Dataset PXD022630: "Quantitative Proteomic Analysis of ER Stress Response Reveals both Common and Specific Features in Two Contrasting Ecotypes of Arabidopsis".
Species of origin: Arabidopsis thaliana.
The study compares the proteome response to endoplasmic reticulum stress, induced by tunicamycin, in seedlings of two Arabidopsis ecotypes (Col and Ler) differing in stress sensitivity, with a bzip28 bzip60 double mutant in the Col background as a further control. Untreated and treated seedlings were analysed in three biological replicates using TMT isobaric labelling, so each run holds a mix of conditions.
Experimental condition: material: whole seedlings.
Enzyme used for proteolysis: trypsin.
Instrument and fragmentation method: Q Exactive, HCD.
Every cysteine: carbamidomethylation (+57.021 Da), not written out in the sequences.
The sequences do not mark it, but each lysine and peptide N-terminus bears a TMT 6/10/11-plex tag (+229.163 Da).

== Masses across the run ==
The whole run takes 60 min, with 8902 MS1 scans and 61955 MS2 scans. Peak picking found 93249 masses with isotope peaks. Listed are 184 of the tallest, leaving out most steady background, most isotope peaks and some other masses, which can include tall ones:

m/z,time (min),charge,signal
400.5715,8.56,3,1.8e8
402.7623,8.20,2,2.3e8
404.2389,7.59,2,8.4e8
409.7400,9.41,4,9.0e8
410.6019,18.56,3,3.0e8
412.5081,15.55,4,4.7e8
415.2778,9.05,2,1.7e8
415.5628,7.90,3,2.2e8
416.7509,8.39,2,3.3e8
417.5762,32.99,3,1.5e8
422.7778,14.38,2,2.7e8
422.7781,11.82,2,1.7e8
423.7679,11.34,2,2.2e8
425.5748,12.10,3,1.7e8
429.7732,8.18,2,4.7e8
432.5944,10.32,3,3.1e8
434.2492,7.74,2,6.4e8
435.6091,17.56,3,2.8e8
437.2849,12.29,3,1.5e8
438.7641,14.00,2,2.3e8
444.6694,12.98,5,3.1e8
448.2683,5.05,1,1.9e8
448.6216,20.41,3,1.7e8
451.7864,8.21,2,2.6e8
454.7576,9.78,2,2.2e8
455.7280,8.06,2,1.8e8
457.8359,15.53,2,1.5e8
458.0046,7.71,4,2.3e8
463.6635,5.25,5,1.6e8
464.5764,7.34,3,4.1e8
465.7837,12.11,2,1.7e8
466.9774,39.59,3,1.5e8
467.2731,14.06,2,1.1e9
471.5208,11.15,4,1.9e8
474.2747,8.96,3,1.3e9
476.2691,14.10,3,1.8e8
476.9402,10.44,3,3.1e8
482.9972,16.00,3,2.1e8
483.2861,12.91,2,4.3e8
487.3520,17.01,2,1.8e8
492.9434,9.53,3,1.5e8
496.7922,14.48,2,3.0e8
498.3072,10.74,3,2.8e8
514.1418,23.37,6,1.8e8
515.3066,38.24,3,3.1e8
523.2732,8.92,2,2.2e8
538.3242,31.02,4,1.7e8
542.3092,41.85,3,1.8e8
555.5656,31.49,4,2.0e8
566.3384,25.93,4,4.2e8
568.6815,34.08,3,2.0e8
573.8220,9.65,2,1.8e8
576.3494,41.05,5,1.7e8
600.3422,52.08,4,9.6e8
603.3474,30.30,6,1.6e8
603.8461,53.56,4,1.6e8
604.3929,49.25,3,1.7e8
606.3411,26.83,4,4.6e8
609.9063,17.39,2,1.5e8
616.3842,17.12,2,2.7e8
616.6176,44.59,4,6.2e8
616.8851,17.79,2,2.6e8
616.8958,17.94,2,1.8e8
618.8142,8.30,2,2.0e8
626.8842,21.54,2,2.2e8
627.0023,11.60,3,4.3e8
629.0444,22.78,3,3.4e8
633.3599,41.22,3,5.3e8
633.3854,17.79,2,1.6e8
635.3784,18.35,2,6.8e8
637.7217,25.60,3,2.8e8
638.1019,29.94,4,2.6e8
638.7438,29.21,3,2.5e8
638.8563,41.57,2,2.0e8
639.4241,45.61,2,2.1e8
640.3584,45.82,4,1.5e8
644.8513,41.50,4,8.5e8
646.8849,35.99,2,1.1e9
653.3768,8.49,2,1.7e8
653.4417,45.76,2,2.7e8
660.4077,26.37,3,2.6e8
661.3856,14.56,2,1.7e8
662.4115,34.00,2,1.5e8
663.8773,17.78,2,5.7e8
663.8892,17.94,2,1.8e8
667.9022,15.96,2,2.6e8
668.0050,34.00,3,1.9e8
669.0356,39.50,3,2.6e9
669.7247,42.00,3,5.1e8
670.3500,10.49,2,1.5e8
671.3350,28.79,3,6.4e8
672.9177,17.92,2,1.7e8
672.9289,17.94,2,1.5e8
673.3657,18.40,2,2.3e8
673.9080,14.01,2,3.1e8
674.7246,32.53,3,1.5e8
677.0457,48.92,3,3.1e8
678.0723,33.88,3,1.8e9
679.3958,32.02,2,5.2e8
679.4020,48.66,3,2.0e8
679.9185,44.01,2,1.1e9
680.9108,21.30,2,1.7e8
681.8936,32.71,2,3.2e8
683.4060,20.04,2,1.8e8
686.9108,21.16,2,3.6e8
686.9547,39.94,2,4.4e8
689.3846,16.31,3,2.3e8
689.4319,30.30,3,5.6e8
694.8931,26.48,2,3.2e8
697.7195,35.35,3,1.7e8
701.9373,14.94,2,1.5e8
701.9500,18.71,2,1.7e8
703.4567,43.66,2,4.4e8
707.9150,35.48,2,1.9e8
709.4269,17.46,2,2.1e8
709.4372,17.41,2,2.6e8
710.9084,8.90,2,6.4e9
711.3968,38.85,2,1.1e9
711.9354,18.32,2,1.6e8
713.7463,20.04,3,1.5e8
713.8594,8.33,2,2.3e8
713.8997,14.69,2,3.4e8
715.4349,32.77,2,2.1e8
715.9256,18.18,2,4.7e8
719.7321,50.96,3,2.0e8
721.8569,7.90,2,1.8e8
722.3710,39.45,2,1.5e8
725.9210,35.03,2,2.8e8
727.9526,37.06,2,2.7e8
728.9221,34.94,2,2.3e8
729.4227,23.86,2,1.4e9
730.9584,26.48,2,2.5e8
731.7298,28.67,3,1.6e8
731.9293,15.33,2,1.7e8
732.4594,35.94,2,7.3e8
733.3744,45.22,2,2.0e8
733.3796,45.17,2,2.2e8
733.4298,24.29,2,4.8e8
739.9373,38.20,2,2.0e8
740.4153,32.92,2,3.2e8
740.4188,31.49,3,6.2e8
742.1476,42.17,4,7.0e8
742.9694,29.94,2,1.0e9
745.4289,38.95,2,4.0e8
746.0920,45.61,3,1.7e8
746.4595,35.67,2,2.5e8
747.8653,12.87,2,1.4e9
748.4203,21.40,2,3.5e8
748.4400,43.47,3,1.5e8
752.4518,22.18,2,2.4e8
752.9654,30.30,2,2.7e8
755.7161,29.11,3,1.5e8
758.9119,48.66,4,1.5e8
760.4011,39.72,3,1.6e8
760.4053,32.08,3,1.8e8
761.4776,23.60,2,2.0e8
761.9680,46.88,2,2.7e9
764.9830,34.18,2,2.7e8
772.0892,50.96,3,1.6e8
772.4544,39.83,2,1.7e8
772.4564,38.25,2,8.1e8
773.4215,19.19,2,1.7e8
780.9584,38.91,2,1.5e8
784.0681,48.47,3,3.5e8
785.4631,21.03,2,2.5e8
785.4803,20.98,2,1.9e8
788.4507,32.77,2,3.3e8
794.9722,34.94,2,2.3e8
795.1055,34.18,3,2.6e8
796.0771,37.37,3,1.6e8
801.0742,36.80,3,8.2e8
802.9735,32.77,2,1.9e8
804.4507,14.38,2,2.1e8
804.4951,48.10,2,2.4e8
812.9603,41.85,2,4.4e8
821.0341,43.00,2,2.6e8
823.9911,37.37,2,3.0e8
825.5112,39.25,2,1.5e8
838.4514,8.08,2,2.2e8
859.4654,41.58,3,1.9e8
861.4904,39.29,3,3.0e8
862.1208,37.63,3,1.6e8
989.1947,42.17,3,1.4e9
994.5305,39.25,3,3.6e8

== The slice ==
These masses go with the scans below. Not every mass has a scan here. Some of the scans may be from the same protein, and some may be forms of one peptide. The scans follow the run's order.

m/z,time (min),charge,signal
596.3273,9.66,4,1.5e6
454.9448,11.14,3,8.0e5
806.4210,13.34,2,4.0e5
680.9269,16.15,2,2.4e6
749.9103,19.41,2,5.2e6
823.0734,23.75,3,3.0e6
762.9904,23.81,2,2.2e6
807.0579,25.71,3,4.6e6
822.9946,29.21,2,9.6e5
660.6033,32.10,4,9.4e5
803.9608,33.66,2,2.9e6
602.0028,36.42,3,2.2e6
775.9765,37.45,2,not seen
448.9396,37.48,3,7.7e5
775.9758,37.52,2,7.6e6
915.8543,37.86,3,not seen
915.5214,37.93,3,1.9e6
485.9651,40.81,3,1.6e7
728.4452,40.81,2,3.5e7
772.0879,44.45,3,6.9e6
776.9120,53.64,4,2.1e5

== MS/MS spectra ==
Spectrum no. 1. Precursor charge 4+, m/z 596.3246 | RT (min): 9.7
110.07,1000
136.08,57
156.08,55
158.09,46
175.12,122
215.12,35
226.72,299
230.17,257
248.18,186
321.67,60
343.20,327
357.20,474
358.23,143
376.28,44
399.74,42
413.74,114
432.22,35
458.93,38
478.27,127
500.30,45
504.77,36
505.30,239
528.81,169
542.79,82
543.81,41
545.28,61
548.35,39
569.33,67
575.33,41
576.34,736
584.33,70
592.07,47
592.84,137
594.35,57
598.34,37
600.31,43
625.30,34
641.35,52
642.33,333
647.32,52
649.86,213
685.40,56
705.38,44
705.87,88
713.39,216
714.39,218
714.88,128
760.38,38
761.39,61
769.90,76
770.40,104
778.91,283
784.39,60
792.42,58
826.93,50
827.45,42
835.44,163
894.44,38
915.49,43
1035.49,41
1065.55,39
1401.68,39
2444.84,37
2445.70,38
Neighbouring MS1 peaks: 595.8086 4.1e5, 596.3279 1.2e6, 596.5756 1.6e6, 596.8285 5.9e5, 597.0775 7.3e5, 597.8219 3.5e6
Sequence: QFAHLEENQGKPGAAGGGR
Chance of being right: 90%
Alternatives: nothing close
Annotated peaks: 175.12 y1, 545.28 y7, 642.33 y8, 321.67 y8++, 500.30 y9++, 528.81 y10++, 592.84 y11++, 649.86 y12++, 714.39 y13++, 778.91 y14++, 835.44 y15++, 358.23 b1, 505.30 b2, 576.34 b3, 713.39 b4, 357.20 b4++, 413.74 b5++, 478.27 b6++, 542.79 b7++, 158.09 y1-NH3, 215.12 y2-NH3, 625.30 y8-NH3, 584.33 y11-NH3++, 641.35 y12-NH3++, 705.38 y13-H2O++, 705.87 y13-NH3++, 769.90 y14-H2O++, 770.40 y14-NH3++, 826.93 y15-NH3++, 548.35 a3, 685.40 a4, 592.07 precursor-NH3++++, 110.07 H immonium, 230.17 whole tag, 714.88 y13++ isotope, 827.45 y15-NH3++ isotope

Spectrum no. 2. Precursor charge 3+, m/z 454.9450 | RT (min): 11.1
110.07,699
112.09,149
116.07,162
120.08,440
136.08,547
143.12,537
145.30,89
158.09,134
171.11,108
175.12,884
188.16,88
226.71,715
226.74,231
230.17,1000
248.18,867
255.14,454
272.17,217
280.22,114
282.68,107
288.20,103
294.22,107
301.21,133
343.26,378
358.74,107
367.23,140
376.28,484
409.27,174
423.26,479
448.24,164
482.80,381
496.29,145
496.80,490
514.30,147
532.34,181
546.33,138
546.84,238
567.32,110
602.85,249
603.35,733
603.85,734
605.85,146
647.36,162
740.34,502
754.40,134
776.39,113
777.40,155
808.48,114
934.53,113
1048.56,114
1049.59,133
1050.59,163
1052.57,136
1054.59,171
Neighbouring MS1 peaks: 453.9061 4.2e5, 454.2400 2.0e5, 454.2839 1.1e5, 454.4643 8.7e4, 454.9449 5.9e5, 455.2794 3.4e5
Sequence: KEEFVPR
Chance of being right: 90%
Alternatives: nothing close
Annotated peaks: 175.12 y1, 272.17 y2, 647.36 y5, 776.39 y6, 294.22 b1++, 358.74 b2++, 423.26 b3++, 496.80 b4++, 546.33 b5++, 158.09 y1-NH3, 255.14 y2-NH3, 112.09 R-NH3 immonium, 120.08 F immonium, 230.17 whole tag

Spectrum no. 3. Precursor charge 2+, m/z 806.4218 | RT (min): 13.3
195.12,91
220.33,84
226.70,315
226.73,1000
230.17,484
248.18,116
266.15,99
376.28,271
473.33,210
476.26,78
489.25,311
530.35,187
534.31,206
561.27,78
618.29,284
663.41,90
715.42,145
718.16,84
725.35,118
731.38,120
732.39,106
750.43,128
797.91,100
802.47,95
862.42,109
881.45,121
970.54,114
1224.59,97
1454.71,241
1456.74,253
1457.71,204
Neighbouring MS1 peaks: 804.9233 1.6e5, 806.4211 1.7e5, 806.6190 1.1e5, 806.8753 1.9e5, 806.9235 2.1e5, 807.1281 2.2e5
Sequence: GSDEIMSGTEK
Chance of being right: 90%
Alternatives: nothing close
Annotated peaks: 376.28 y1, 663.41 y4, 750.43 y5, 881.45 y6, 489.25 b3, 618.29 b4, 731.38 b5, 862.42 b6, 732.39 y5-H2O, 797.91 precursor-NH3++, 230.17 whole tag
Another precursor seems to contribute: M[+15.9949]YQGAGGEAGGPGASGM[+15.9949]DDDAPPASGGAGPK, 4+, precursor 806.63. Ions: 473.33 y2, 530.35 y3, 715.42 y6, 725.35 b4, 802.47 y7, 970.54 y9

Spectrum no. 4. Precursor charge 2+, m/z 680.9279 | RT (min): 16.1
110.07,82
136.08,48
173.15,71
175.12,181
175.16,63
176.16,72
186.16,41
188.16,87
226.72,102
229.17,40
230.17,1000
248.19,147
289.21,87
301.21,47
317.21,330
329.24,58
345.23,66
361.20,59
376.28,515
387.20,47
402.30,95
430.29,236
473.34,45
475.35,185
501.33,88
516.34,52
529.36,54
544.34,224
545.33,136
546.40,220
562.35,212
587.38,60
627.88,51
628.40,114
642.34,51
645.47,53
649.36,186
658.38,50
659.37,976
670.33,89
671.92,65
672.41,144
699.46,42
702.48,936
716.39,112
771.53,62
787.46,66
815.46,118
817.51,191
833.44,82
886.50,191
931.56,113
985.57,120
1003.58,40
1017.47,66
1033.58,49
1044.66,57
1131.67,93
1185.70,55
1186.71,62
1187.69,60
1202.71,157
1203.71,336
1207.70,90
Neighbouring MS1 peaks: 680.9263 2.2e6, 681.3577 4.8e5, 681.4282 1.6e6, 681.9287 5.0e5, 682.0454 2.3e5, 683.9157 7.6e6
Sequence: SLNN[+0.9840]GVAVK
Chance of being right: 99%
Alternatives: nothing close
Annotated peaks: 376.28 y1, 475.35 y2, 546.40 y3, 645.47 y4, 702.48 y5, 817.51 y6, 931.56 y7, 1044.66 y8, 317.21 b1, 430.29 b2, 544.34 b3, 659.37 b4, 716.39 b5, 815.46 b6, 886.50 b7, 985.57 b8, 642.34 b4-NH3, 289.21 a1, 402.30 a2, 516.34 a3, 787.46 a6, 671.92 precursor-H2O++, 672.41 precursor-NH3++, 230.17 whole tag

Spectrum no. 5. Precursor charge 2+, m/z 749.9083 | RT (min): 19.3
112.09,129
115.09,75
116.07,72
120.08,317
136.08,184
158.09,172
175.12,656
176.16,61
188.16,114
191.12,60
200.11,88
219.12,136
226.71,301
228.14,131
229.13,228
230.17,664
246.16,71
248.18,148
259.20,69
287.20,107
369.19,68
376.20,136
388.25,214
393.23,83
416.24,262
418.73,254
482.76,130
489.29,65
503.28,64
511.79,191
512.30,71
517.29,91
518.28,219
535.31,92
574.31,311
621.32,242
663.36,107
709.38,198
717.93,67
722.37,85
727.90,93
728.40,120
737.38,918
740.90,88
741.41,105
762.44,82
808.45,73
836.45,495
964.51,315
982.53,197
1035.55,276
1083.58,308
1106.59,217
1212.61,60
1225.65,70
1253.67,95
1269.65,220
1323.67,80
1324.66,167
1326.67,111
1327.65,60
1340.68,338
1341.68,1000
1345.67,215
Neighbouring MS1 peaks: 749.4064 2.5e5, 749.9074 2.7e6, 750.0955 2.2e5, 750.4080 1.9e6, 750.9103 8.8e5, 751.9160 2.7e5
Sequence: GETGYVQAAFAR
Chance of being right: 99%
Alternatives: nothing close
Annotated peaks: 175.12 y1, 246.16 y2, 393.23 y3, 535.31 y5, 663.36 y6, 762.44 y7, 982.53 y9, 1083.58 y10, 1212.61 y11, 287.20 b1, 416.24 b2, 517.29 b3, 574.31 b4, 737.38 b5, 836.45 b6, 964.51 b7, 1035.55 b8, 1106.59 b9, 1253.67 b10, 158.09 y1-NH3, 229.13 y2-NH3, 376.20 y3-NH3, 518.28 y5-NH3, 259.20 a1, 388.25 a2, 489.29 a3, 709.38 a5, 808.45 a6, 1225.65 a10, 740.90 precursor-H2O++, 741.41 precursor-NH3++, 191.12 internal-AF-CO, 200.11 internal-QA, 219.12 internal-AF, 228.14 internal-VQ, 112.09 R-NH3 immonium, 120.08 F immonium, 136.08 Y immonium, 230.17 whole tag

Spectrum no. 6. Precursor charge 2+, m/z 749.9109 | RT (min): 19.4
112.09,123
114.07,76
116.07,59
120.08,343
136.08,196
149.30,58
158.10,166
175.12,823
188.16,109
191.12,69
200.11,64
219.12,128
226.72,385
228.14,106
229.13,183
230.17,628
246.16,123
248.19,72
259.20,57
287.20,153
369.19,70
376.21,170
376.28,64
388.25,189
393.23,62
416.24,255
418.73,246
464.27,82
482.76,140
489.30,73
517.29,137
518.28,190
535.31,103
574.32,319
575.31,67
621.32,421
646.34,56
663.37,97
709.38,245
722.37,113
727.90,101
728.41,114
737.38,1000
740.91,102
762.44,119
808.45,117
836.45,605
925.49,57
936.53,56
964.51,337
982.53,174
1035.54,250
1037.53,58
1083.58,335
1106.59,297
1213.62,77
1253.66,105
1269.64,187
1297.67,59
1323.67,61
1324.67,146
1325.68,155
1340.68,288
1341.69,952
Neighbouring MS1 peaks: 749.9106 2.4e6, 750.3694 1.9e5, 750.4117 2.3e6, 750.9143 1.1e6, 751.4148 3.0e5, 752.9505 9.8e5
Same precursor as scan 5 and at about the same time. Shared peaks include that scan's y1, y2, y3, y5, y6, y7, y9 and y10.
Sequence: GETGYVQAAFAR
Chance of being right: 99%
Alternatives: nothing close
Annotated peaks: 175.12 y1, 246.16 y2, 393.23 y3, 464.27 y4, 535.31 y5, 663.37 y6, 762.44 y7, 982.53 y9, 1083.58 y10, 287.20 b1, 416.24 b2, 517.29 b3, 574.32 b4, 737.38 b5, 836.45 b6, 964.51 b7, 1035.54 b8, 1106.59 b9, 1253.66 b10, 158.10 y1-NH3, 229.13 y2-NH3, 376.21 y3-NH3, 518.28 y5-NH3, 646.34 y6-NH3, 259.20 a1, 388.25 a2, 489.30 a3, 709.38 a5, 808.45 a6, 936.53 a7, 740.91 precursor-H2O++, 191.12 internal-AF-CO, 200.11 internal-QA, 219.12 internal-AF, 228.14 internal-VQ, 112.09 R-NH3 immonium, 120.08 F immonium, 136.08 Y immonium, 230.17 whole tag, 575.31 b4 isotope

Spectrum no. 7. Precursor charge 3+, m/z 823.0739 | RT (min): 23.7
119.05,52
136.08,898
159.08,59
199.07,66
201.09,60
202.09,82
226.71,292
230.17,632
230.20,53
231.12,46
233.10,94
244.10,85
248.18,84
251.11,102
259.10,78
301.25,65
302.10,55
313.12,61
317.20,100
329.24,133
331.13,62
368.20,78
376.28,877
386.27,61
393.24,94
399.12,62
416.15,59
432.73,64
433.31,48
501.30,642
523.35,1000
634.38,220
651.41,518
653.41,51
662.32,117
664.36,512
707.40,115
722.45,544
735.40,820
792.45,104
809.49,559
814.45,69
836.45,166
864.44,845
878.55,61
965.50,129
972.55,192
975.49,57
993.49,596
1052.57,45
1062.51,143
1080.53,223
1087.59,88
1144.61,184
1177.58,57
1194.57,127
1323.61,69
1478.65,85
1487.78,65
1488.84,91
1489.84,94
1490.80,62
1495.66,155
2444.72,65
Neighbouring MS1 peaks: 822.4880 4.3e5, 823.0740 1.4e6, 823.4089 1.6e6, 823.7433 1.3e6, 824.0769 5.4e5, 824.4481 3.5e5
Sequence: VGDYAEESNEGDYSAQFK
Chance of being right: 99%
Alternatives: nothing close
Annotated peaks: 376.28 y1, 523.35 y2, 651.41 y3, 722.45 y4, 809.49 y5, 972.55 y6, 1087.59 y7, 1144.61 y8, 329.24 b1, 386.27 b2, 501.30 b3, 664.36 b4, 735.40 b5, 864.44 b6, 993.49 b7, 1080.53 b8, 1194.57 b9, 1323.61 b10, 1495.66 b12, 634.38 y3-NH3, 792.45 y5-NH3, 975.49 b7-H2O, 1062.51 b8-H2O, 1478.65 b12-NH3, 301.25 a1, 707.40 a5, 836.45 a6, 965.50 a7, 159.08 internal-SA, 201.09 internal-AE, 202.09 internal-SN, 233.10 internal-YS-H2O, 244.10 internal-NE, 251.11 internal-YS, 259.10 internal-EE, 302.10 internal-EGD, 313.12 internal-ESN-H2O, 331.13 internal-ESN, 416.15 internal-NEGD, 136.08 Y immonium, 230.17 whole tag

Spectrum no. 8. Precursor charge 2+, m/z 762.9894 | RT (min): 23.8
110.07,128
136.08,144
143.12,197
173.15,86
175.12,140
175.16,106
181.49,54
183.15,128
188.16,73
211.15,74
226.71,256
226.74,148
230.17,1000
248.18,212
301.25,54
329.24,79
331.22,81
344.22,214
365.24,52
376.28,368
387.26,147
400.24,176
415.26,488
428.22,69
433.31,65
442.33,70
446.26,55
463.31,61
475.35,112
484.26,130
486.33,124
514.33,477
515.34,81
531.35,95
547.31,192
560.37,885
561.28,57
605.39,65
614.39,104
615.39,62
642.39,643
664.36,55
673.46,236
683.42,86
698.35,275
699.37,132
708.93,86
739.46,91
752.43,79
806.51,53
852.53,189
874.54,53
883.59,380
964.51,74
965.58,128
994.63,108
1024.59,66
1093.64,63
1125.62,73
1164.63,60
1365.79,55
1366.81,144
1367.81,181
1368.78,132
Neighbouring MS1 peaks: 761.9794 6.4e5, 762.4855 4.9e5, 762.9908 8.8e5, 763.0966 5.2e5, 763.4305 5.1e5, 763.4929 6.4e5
Sequence: NAVQPILPSK
Chance of being right: 99%
Alternatives: nothing close
Annotated peaks: 376.28 y1, 463.31 y2, 560.37 y3, 673.46 y4, 883.59 y6, 344.22 b1, 415.26 b2, 514.33 b3, 642.39 b4, 852.53 b6, 994.63 y7-NH3, 387.26 a2, 486.33 a3, 614.39 a4, 183.15 internal-PI-CO, 211.15 internal-PI, 230.17 whole tag, 515.34 b3 isotope, 615.39 a4 isotope

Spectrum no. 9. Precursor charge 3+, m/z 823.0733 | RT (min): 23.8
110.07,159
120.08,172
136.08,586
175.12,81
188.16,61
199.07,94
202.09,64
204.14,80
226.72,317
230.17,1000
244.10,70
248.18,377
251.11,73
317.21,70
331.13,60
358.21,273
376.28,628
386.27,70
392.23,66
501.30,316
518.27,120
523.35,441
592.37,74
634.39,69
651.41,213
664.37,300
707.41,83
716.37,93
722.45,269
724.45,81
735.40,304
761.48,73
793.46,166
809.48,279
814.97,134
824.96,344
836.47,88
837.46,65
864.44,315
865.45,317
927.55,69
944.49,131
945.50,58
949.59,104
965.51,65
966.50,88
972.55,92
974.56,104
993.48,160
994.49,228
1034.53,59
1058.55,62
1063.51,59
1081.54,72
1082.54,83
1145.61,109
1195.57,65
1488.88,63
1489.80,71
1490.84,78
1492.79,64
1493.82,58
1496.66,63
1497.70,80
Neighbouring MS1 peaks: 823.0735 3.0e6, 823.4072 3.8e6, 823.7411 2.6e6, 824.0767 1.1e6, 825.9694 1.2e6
The same precursor as scan 7 and at about the same time. Shared peaks include scan 7's b6, b7, y1, y2, y3, y4, y5 and y6.
Sequence: VGDYAEESNEGDYSAQFK
Chance of being right: 99%
Alternatives: nothing close
Annotated peaks: 376.28 y1, 523.35 y2, 651.41 y3, 722.45 y4, 809.48 y5, 972.55 y6, 386.27 b2, 501.30 b3, 664.37 b4, 735.40 b5, 864.44 b6, 993.48 b7, 634.39 y3-NH3, 707.41 a5, 202.09 internal-SN, 244.10 internal-NE, 251.11 internal-YS, 331.13 internal-ESN, 120.08 F immonium, 136.08 Y immonium, 230.17 whole tag, 865.45 b6 isotope

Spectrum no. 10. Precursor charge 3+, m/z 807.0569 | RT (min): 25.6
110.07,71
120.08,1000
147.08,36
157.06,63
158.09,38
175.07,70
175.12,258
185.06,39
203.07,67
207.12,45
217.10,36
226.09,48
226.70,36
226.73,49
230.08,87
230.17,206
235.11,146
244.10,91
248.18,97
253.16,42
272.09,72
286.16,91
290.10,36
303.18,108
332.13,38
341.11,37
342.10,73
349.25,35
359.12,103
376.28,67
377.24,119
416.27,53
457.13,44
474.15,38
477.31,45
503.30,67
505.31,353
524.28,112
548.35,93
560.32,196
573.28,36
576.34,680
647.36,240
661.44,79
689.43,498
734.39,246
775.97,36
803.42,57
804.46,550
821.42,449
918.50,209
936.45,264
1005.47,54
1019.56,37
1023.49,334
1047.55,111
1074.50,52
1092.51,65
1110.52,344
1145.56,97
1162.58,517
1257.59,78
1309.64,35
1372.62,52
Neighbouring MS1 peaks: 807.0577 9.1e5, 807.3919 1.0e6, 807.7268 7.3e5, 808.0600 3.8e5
Sequence: FQALDNEDFSSDSSSGSIQR
Chance of being right: 99%
Alternatives: nothing close
Annotated peaks: 175.12 y1, 303.18 y2, 416.27 y3, 503.30 y4, 560.32 y5, 647.36 y6, 734.39 y7, 821.42 y8, 936.45 y9, 1023.49 y10, 1110.52 y11, 1257.59 y12, 1372.62 y13, 377.24 b1, 505.31 b2, 576.34 b3, 689.43 b4, 804.46 b5, 918.50 b6, 1047.55 b7, 1162.58 b8, 1309.64 b9, 158.09 y1-NH3, 286.16 y2-NH3, 1005.47 y10-H2O, 1092.51 y11-H2O, 1145.56 b8-NH3, 349.25 a1, 477.31 a2, 548.35 a3, 661.44 a4, 1019.56 a7, 147.08 internal-SS-CO, 157.06 internal-SS-H2O, 175.07 internal-SS, 185.06 internal-SD-H2O, 203.07 internal-SD, 207.12 internal-FS-CO, 217.10 internal-FS-H2O, 226.09 internal-NE-H2O, 230.08 internal-DN, 235.11 internal-FS, 244.10 internal-NE, 272.09 internal-SSD-H2O, 290.10 internal-SSD, 341.11 internal-DNE-H2O, 359.12 internal-DNE, 474.15 internal-DNED, 120.08 F immonium, 230.17 whole tag

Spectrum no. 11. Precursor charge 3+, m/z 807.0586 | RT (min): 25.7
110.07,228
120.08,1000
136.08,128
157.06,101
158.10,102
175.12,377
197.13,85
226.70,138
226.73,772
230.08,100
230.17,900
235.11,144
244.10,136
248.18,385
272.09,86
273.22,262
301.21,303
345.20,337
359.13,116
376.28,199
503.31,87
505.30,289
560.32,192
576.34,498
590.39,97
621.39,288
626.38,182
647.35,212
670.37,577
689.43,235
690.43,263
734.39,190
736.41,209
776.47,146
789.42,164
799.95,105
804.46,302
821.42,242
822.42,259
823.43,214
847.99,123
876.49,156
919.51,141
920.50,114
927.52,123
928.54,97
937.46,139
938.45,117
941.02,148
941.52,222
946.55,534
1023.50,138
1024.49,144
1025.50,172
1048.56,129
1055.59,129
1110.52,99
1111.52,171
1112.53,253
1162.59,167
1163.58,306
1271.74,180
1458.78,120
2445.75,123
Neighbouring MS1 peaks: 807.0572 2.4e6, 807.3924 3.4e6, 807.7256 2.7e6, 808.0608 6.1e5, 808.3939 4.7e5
Same precursor as scan 10 and at about the same time. The peaks in common include scan 10's y1, y4, y5, y6, y7, y8, y10 and y11.
Sequence: FQALDNEDFSSDSSSGSIQR
Chance of being right: 99%
Alternatives: nothing close
Annotated peaks: 175.12 y1, 503.31 y4, 560.32 y5, 647.35 y6, 734.39 y7, 821.42 y8, 1023.50 y10, 1110.52 y11, 505.30 b2, 576.34 b3, 689.43 b4, 804.46 b5, 1162.59 b8, 158.10 y1-NH3, 776.47 a5, 359.13 internal-DNE, 120.08 F immonium, 230.17 whole tag, 1024.49 y10 isotope, 1025.50 y10 2nd isotope

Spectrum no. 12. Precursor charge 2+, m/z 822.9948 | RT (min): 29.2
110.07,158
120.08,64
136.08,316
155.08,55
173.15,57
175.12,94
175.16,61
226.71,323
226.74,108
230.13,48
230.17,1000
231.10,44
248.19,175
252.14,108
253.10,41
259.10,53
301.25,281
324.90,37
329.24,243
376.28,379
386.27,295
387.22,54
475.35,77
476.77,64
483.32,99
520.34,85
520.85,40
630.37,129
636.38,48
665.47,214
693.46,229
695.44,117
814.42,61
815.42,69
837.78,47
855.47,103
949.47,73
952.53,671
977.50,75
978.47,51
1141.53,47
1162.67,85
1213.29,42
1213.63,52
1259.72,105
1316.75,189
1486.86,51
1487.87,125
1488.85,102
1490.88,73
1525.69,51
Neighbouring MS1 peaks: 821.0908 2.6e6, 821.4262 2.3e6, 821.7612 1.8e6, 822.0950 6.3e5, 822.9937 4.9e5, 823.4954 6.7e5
Sequence: VGPPLPCGYVK
Chance of being right: 99%
Alternatives: nothing close
Annotated peaks: 376.28 y1, 475.35 y2, 695.44 y4, 855.47 y5, 952.53 y6, 476.77 y6++, 1162.67 y8, 1259.72 y9, 630.37 y9++, 1316.75 y10, 329.24 b1, 386.27 b2, 483.32 b3, 693.46 b5, 301.25 a1, 665.47 a5, 155.08 internal-GP, 252.14 internal-GPP, 136.08 Y immonium, 230.17 whole tag

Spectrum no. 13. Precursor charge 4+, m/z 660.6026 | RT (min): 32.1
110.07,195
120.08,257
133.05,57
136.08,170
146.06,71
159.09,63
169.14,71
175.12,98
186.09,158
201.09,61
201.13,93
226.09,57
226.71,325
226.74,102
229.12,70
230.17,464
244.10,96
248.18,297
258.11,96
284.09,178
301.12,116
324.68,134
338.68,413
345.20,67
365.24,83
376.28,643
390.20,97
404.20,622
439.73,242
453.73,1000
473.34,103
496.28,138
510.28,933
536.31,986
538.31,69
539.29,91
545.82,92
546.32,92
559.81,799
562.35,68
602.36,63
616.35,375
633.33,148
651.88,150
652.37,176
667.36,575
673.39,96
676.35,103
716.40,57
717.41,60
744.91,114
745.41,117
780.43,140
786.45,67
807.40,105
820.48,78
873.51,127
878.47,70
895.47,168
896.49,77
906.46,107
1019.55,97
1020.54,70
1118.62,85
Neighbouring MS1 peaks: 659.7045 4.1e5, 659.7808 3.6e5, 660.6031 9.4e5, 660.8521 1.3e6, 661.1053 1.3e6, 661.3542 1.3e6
Sequence: DHGHMVIVLAEGAGQDLMCK
Chance of being right: 99%
Alternatives: nothing close
Annotated peaks: 376.28 y1, 536.31 y2, 667.36 y3, 780.43 y4, 895.47 y5, 345.20 b1, 539.29 b3, 676.35 b4, 338.68 b4++, 807.40 b5, 404.20 b5++, 906.46 b6, 453.73 b6++, 1019.55 b7, 510.28 b7++, 1118.62 b8, 559.81 b8++, 616.35 b9++, 651.88 b10++, 716.40 b11++, 744.91 b12++, 439.73 y5-NH3++, 878.47 a6, 186.09 internal-GQ, 201.09 internal-AE, 201.13 internal-DL-CO, 229.12 internal-DL, 244.10 internal-QD, 258.11 internal-AEG, 301.12 internal-GQD, 110.07 H immonium, 133.05 C(cam) immonium, 230.17 whole tag, 652.37 b10++ isotope, 745.41 b12++ isotope, 1020.54 b7 isotope

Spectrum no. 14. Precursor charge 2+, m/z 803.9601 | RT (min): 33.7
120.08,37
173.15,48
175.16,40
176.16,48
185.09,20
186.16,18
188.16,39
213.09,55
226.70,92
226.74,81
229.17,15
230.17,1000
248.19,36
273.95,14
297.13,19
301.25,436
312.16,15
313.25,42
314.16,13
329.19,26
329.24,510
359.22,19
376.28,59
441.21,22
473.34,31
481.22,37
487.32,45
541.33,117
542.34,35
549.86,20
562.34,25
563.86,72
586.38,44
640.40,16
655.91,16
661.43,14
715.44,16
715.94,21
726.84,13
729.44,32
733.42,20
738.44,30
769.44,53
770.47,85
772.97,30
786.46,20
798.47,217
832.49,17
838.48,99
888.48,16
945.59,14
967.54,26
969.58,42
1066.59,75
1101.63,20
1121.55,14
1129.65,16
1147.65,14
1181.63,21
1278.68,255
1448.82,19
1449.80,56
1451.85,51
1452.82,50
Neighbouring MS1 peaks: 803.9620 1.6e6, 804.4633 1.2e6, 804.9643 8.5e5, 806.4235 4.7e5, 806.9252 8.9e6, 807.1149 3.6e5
Sequence: VPDVEKPSFM
Chance of being right: 99%
Alternatives: nothing close
Annotated peaks: 297.13 y2, 481.22 y4, 838.48 y5, 967.54 y6, 1066.59 y7, 1181.63 y8, 1278.68 y9, 329.24 b1, 541.33 b3, 640.40 b4, 769.44 b5, 563.86 b6++, 655.91 b8++, 729.44 b9++, 301.25 a1, 185.09 internal-PS, 213.09 internal-PD, 312.16 internal-PDV, 441.21 internal-PDVE, 487.32 internal-EK, 586.38 internal-VEK, 798.47 internal-PDVEK, 120.08 F immonium, 230.17 whole tag, 542.34 b3 isotope

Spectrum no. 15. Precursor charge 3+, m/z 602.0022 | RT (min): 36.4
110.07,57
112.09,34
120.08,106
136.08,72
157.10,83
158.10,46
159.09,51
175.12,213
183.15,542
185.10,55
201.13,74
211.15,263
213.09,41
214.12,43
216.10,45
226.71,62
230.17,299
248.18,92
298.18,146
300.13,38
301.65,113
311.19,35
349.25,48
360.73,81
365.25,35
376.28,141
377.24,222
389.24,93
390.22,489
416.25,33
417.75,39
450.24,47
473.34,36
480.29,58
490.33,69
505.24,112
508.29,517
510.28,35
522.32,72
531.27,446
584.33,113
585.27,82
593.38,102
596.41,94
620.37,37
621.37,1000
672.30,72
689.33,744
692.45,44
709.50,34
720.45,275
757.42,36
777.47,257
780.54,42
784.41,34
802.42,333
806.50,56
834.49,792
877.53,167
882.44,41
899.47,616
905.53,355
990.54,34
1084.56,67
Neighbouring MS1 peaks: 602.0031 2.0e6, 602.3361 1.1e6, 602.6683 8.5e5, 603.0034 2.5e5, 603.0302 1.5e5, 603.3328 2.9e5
Sequence: FMLVGGAPLSPDSQR
Chance of being right: 99%
Alternatives: nothing close
Annotated peaks: 175.12 y1, 390.22 y3, 505.24 y4, 301.65 y5++, 689.33 y6, 802.42 y7, 899.47 y8, 450.24 y8++, 1084.56 y11, 377.24 b1, 508.29 b2, 621.37 b3, 720.45 b4, 777.47 b5, 834.49 b6, 905.53 b7, 158.10 y1-NH3, 585.27 y5-NH3, 672.30 y6-NH3, 784.41 y7-H2O, 882.44 y8-NH3, 349.25 a1, 480.29 a2, 593.38 a3, 692.45 a4, 806.50 a6, 877.53 a7, 157.10 internal-VG, 183.15 internal-PL-CO, 185.10 internal-SP, 201.13 internal-LS, 211.15 internal-PL, 213.09 internal-PD, 214.12 internal-VGG, 216.10 internal-SQ, 298.18 internal-PLS, 300.13 internal-SPD, 112.09 R-NH3 immonium, 120.08 F immonium, 230.17 whole tag

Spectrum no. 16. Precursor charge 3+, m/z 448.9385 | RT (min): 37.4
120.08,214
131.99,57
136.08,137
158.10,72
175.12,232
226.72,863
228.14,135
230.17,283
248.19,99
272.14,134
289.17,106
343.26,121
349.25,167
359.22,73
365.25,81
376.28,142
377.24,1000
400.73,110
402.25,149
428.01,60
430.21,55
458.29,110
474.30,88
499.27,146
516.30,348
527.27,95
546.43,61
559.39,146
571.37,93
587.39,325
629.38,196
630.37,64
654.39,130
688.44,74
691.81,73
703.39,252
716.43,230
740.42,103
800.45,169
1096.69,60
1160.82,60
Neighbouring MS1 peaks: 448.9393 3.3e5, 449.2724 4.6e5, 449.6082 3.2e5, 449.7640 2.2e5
Sequence: FPLELNLNR
Chance of being right: 99%
Alternatives: nothing close
Annotated peaks: 175.12 y1, 289.17 y2, 402.25 y3, 516.30 y4, 629.38 y5, 377.24 b1, 474.30 b2, 587.39 b3, 716.43 b4, 158.10 y1-NH3, 272.14 y2-NH3, 499.27 y4-NH3, 740.42 y6-H2O, 349.25 a1, 559.39 a3, 688.44 a4, 228.14 internal-LN, 120.08 F immonium, 230.17 whole tag

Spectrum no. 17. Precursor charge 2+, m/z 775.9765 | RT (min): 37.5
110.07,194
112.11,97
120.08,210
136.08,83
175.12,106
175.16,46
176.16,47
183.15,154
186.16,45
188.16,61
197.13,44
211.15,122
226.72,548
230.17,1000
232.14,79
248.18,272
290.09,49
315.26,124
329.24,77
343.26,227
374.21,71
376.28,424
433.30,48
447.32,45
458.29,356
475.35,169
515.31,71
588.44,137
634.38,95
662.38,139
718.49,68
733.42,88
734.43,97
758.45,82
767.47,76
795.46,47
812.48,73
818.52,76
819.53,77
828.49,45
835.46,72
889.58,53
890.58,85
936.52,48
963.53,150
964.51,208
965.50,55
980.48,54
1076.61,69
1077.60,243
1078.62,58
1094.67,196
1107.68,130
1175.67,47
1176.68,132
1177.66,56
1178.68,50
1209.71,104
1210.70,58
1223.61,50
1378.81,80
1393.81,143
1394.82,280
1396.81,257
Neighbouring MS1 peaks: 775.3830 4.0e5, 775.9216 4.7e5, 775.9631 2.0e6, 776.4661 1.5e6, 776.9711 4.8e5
Sequence: LDGFATELVK
Chance of being right: 99%
Alternatives: nothing close
Annotated peaks: 376.28 y1, 475.35 y2, 588.44 y3, 818.52 y5, 889.58 y6, 343.26 b1, 458.29 b2, 515.31 b3, 662.38 b4, 733.42 b5, 963.53 b7, 1076.61 b8, 1175.67 b9, 315.26 a1, 634.38 a4, 767.47 precursor-NH3++, 120.08 F immonium, 230.17 whole tag, 819.53 y5 isotope

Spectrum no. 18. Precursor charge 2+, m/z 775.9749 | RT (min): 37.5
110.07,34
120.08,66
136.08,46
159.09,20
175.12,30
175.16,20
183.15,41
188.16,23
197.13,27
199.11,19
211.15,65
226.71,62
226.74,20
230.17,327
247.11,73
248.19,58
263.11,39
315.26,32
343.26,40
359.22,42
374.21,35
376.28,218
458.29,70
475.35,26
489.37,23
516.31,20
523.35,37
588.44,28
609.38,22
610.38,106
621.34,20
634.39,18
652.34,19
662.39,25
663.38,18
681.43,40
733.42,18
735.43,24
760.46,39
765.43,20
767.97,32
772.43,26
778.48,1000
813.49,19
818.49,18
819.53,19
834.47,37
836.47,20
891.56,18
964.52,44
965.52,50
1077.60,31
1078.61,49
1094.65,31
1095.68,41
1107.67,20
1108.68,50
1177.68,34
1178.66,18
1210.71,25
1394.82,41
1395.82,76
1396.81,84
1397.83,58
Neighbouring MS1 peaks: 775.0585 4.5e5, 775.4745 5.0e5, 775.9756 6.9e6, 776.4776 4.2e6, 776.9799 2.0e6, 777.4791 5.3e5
The same precursor as scan 17 and at about the same time. The peaks in common include that scan's b1, b2, b4, b5, y1, y2 and y3.
Sequence: LDGFATELVK
Chance of being right: 99%
Alternatives: nothing close
Annotated peaks: 376.28 y1, 475.35 y2, 588.44 y3, 343.26 b1, 458.29 b2, 662.39 b4, 733.42 b5, 834.47 b6, 315.26 a1, 634.39 a4, 120.08 F immonium, 230.17 whole tag

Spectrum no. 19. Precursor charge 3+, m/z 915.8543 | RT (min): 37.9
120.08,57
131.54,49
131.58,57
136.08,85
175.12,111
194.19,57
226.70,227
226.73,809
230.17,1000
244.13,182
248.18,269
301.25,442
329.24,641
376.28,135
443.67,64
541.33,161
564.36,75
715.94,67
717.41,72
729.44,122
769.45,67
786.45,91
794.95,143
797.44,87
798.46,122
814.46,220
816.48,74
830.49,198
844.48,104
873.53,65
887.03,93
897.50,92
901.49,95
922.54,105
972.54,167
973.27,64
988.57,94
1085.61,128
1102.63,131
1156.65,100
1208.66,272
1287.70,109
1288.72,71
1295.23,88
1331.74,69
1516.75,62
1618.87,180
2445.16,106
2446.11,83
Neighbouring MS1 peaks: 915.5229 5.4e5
Sequence: VPDVEKPSFMAIASPPSLASSR selected as M+1
Chance of being right: 99%
Alternatives: nothing close
Annotated peaks: 175.12 y1, 131.58 y2++, 717.41 y7, 814.46 y8, 901.49 y9, 972.54 y10, 1085.61 y11, 1156.65 y12, 1287.70 y13, 1618.87 y16, 988.57 y17++, 1102.63 y19++, 1208.66 y21++, 329.24 b1, 541.33 b3, 769.45 b5, 729.44 b9++, 794.95 b10++, 830.49 b11++, 887.03 b12++, 922.54 b13++, 797.44 y8-NH3, 786.45 b10-NH3++, 301.25 a1, 798.46 internal-PDVEK, 120.08 F immonium, 230.17 whole tag

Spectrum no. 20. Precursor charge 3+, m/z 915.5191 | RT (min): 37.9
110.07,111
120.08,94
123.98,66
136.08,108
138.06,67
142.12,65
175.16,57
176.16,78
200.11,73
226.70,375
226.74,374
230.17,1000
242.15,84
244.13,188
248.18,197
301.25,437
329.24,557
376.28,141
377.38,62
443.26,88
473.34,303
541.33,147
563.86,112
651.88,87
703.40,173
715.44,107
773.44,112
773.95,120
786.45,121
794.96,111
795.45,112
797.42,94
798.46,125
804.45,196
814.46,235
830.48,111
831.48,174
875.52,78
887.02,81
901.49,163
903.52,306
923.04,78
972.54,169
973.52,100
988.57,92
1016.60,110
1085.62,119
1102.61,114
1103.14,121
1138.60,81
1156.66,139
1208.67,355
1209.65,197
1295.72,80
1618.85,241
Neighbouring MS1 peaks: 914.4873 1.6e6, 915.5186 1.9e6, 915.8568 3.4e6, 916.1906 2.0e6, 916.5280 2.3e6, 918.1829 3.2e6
Compared with scan 14, this peptide measures about 1137.63 Da heavier. Recurring here: scan 14's b1, b3 and b6++. Moved by the same mass: that scan's y4 to 1618.85 (y16 here).
Sequence: VPDVEKPSFMAIASPPSLASSR
Chance of being right: 90%
Alternatives: nothing close
Annotated peaks: 814.46 y8, 901.49 y9, 972.54 y10, 1085.62 y11, 1156.66 y12, 1618.85 y16, 988.57 y17++, 1102.61 y19++, 1208.67 y21++, 329.24 b1, 541.33 b3, 563.86 b6++, 794.96 b10++, 830.48 b11++, 887.02 b12++, 797.42 y8-NH3, 786.45 b10-NH3++, 301.25 a1, 798.46 internal-PDVEK, 120.08 F immonium, 230.17 whole tag, 795.45 b10++ isotope

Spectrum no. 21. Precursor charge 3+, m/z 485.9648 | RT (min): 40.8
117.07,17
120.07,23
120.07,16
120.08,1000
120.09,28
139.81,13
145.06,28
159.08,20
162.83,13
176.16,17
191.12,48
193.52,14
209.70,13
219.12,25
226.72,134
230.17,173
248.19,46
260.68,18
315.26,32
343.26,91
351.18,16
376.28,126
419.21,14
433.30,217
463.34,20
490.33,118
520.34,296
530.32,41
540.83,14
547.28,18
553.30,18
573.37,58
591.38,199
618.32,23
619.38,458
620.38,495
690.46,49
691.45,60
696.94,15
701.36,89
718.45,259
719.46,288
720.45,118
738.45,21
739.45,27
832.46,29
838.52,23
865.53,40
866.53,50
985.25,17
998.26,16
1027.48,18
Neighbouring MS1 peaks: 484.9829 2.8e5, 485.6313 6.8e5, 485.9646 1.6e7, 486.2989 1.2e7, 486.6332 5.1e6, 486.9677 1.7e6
Sequence: LFEVFASGK
Chance of being right: 90%
Alternatives: nothing close
Annotated peaks: 376.28 y1, 433.30 y2, 520.34 y3, 260.68 y3++, 591.38 y4, 738.45 y5, 343.26 b1, 490.33 b2, 619.38 b3, 718.45 b4, 865.53 b5, 573.37 y4-H2O, 315.26 a1, 690.46 a4, 117.07 internal-SG-CO, 145.06 internal-SG, 159.08 internal-AS, 191.12 internal-FA-CO, 219.12 internal-FA, 120.08 F immonium, 230.17 whole tag

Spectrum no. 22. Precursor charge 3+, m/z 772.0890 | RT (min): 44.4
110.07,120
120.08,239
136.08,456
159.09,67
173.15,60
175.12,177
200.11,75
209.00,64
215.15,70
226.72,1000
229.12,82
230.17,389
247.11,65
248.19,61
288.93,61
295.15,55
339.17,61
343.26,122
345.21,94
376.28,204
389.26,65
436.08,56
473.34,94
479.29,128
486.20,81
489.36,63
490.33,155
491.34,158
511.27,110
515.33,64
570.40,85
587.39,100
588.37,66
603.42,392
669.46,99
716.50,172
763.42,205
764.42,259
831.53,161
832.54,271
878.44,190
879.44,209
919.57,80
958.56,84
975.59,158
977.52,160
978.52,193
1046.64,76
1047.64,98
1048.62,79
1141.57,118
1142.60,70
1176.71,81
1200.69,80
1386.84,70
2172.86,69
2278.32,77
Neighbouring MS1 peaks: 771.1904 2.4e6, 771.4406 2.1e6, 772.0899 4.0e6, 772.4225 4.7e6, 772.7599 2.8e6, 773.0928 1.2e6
Sequence: LFLLDSGAQYVDGTTDITR
Chance of being right: 99%
Alternatives: nothing close
Annotated peaks: 175.12 y1, 389.26 y3, 763.42 y7, 878.44 y8, 977.52 y9, 343.26 b1, 490.33 b2, 603.42 b3, 716.50 b4, 831.53 b5, 975.59 b7, 1046.64 b8, 120.08 F immonium, 136.08 Y immonium, 230.17 whole tag, 879.44 y8 isotope, 978.52 y9 isotope, 1047.64 b8 isotope

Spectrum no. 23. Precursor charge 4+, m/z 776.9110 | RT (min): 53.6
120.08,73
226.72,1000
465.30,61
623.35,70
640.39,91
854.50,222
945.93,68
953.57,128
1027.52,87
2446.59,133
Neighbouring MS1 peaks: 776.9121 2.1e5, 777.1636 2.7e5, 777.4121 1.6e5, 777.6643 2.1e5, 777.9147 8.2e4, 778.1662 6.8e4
Sequence: APELVDVPWEGAATMPALFEQSCK
Chance of being right: 60%
Alternatives: nothing close
Annotated peaks: 623.35 y3, 1027.52 y6, 640.39 b4, 854.50 b6, 953.57 b7, 120.08 F immonium

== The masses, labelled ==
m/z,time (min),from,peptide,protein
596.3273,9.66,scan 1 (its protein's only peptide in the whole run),QFAHLEENQGKPGAAGGGR,MPK8 (rests on one peptide)
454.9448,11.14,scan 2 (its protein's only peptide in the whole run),KEEFVPR,hypothetical protein (A0A7G2E1R0) (rests on one peptide)
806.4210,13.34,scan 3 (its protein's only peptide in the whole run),GSDEIMSGTEK,Uncharacterized protein AT4g15820 (O23433) (rests on one peptide)
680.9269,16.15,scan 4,SLNN[+0.9840]GVAVK,UBP24
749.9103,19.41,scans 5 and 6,GETGYVQAAFAR,FNRL
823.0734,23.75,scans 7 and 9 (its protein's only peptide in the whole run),VGDYAEESNEGDYSAQFK,At3g53970 (rests on one peptide)
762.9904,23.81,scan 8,NAVQPILPSK,LACS8
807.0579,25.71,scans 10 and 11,FQALDNEDFSSDSSSGSIQR,UBP24
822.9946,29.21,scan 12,VGPPLPCGYVK,LACS8
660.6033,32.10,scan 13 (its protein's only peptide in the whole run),DHGHMVIVLAEGAGQDLMCK,PFK7 (rests on one peptide)
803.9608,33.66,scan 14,VPDVEKPSFM,FNRL
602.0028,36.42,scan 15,FMLVGGAPLSPDSQR,LACS8
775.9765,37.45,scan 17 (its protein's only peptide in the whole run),LDGFATELVK,ISS1 (rests on one peptide)
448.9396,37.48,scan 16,FPLELNLNR,UBP24
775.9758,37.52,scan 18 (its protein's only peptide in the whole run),LDGFATELVK,ISS1 (rests on one peptide)
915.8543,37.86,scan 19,VPDVEKPSFMAIASPPSLASSR selected as M+1,FNRL
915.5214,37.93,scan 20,VPDVEKPSFMAIASPPSLASSR,FNRL
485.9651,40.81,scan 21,LFEVFASGK,GLDP2
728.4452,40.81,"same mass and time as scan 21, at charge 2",LFEVFASGK,GLDP2
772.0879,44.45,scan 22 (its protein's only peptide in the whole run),LFLLDSGAQYVDGTTDITR,APP2 (rests on one peptide)
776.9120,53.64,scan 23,APELVDVPWEGAATMPALFEQSCK (uncertain),"LACS8, if the peptide is right"

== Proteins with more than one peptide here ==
- Scans 4, 10, 11 and 16: 3 peptides of Ubiquitin carboxyl-terminal hydrolase 24 (UBP24, Q9FPS3). These scans cover residues 123-131, 158-177 and 472-480 of its 551 residues.
- Scans 5, 6, 14, 19 and 20: 3 peptides of F9L1.8 protein (FNRL, Q9XI55). These scans cover residues 101-122 and 242-253 of its 295 residues.
- Scans 8, 12 and 15: 3 peptides of Long chain acyl-CoA synthetase 8 (LACS8, Q9SJD4). These scans cover residues 264-273, 448-462 and 498-508 of its 720 residues. Scan 23 may belong here too.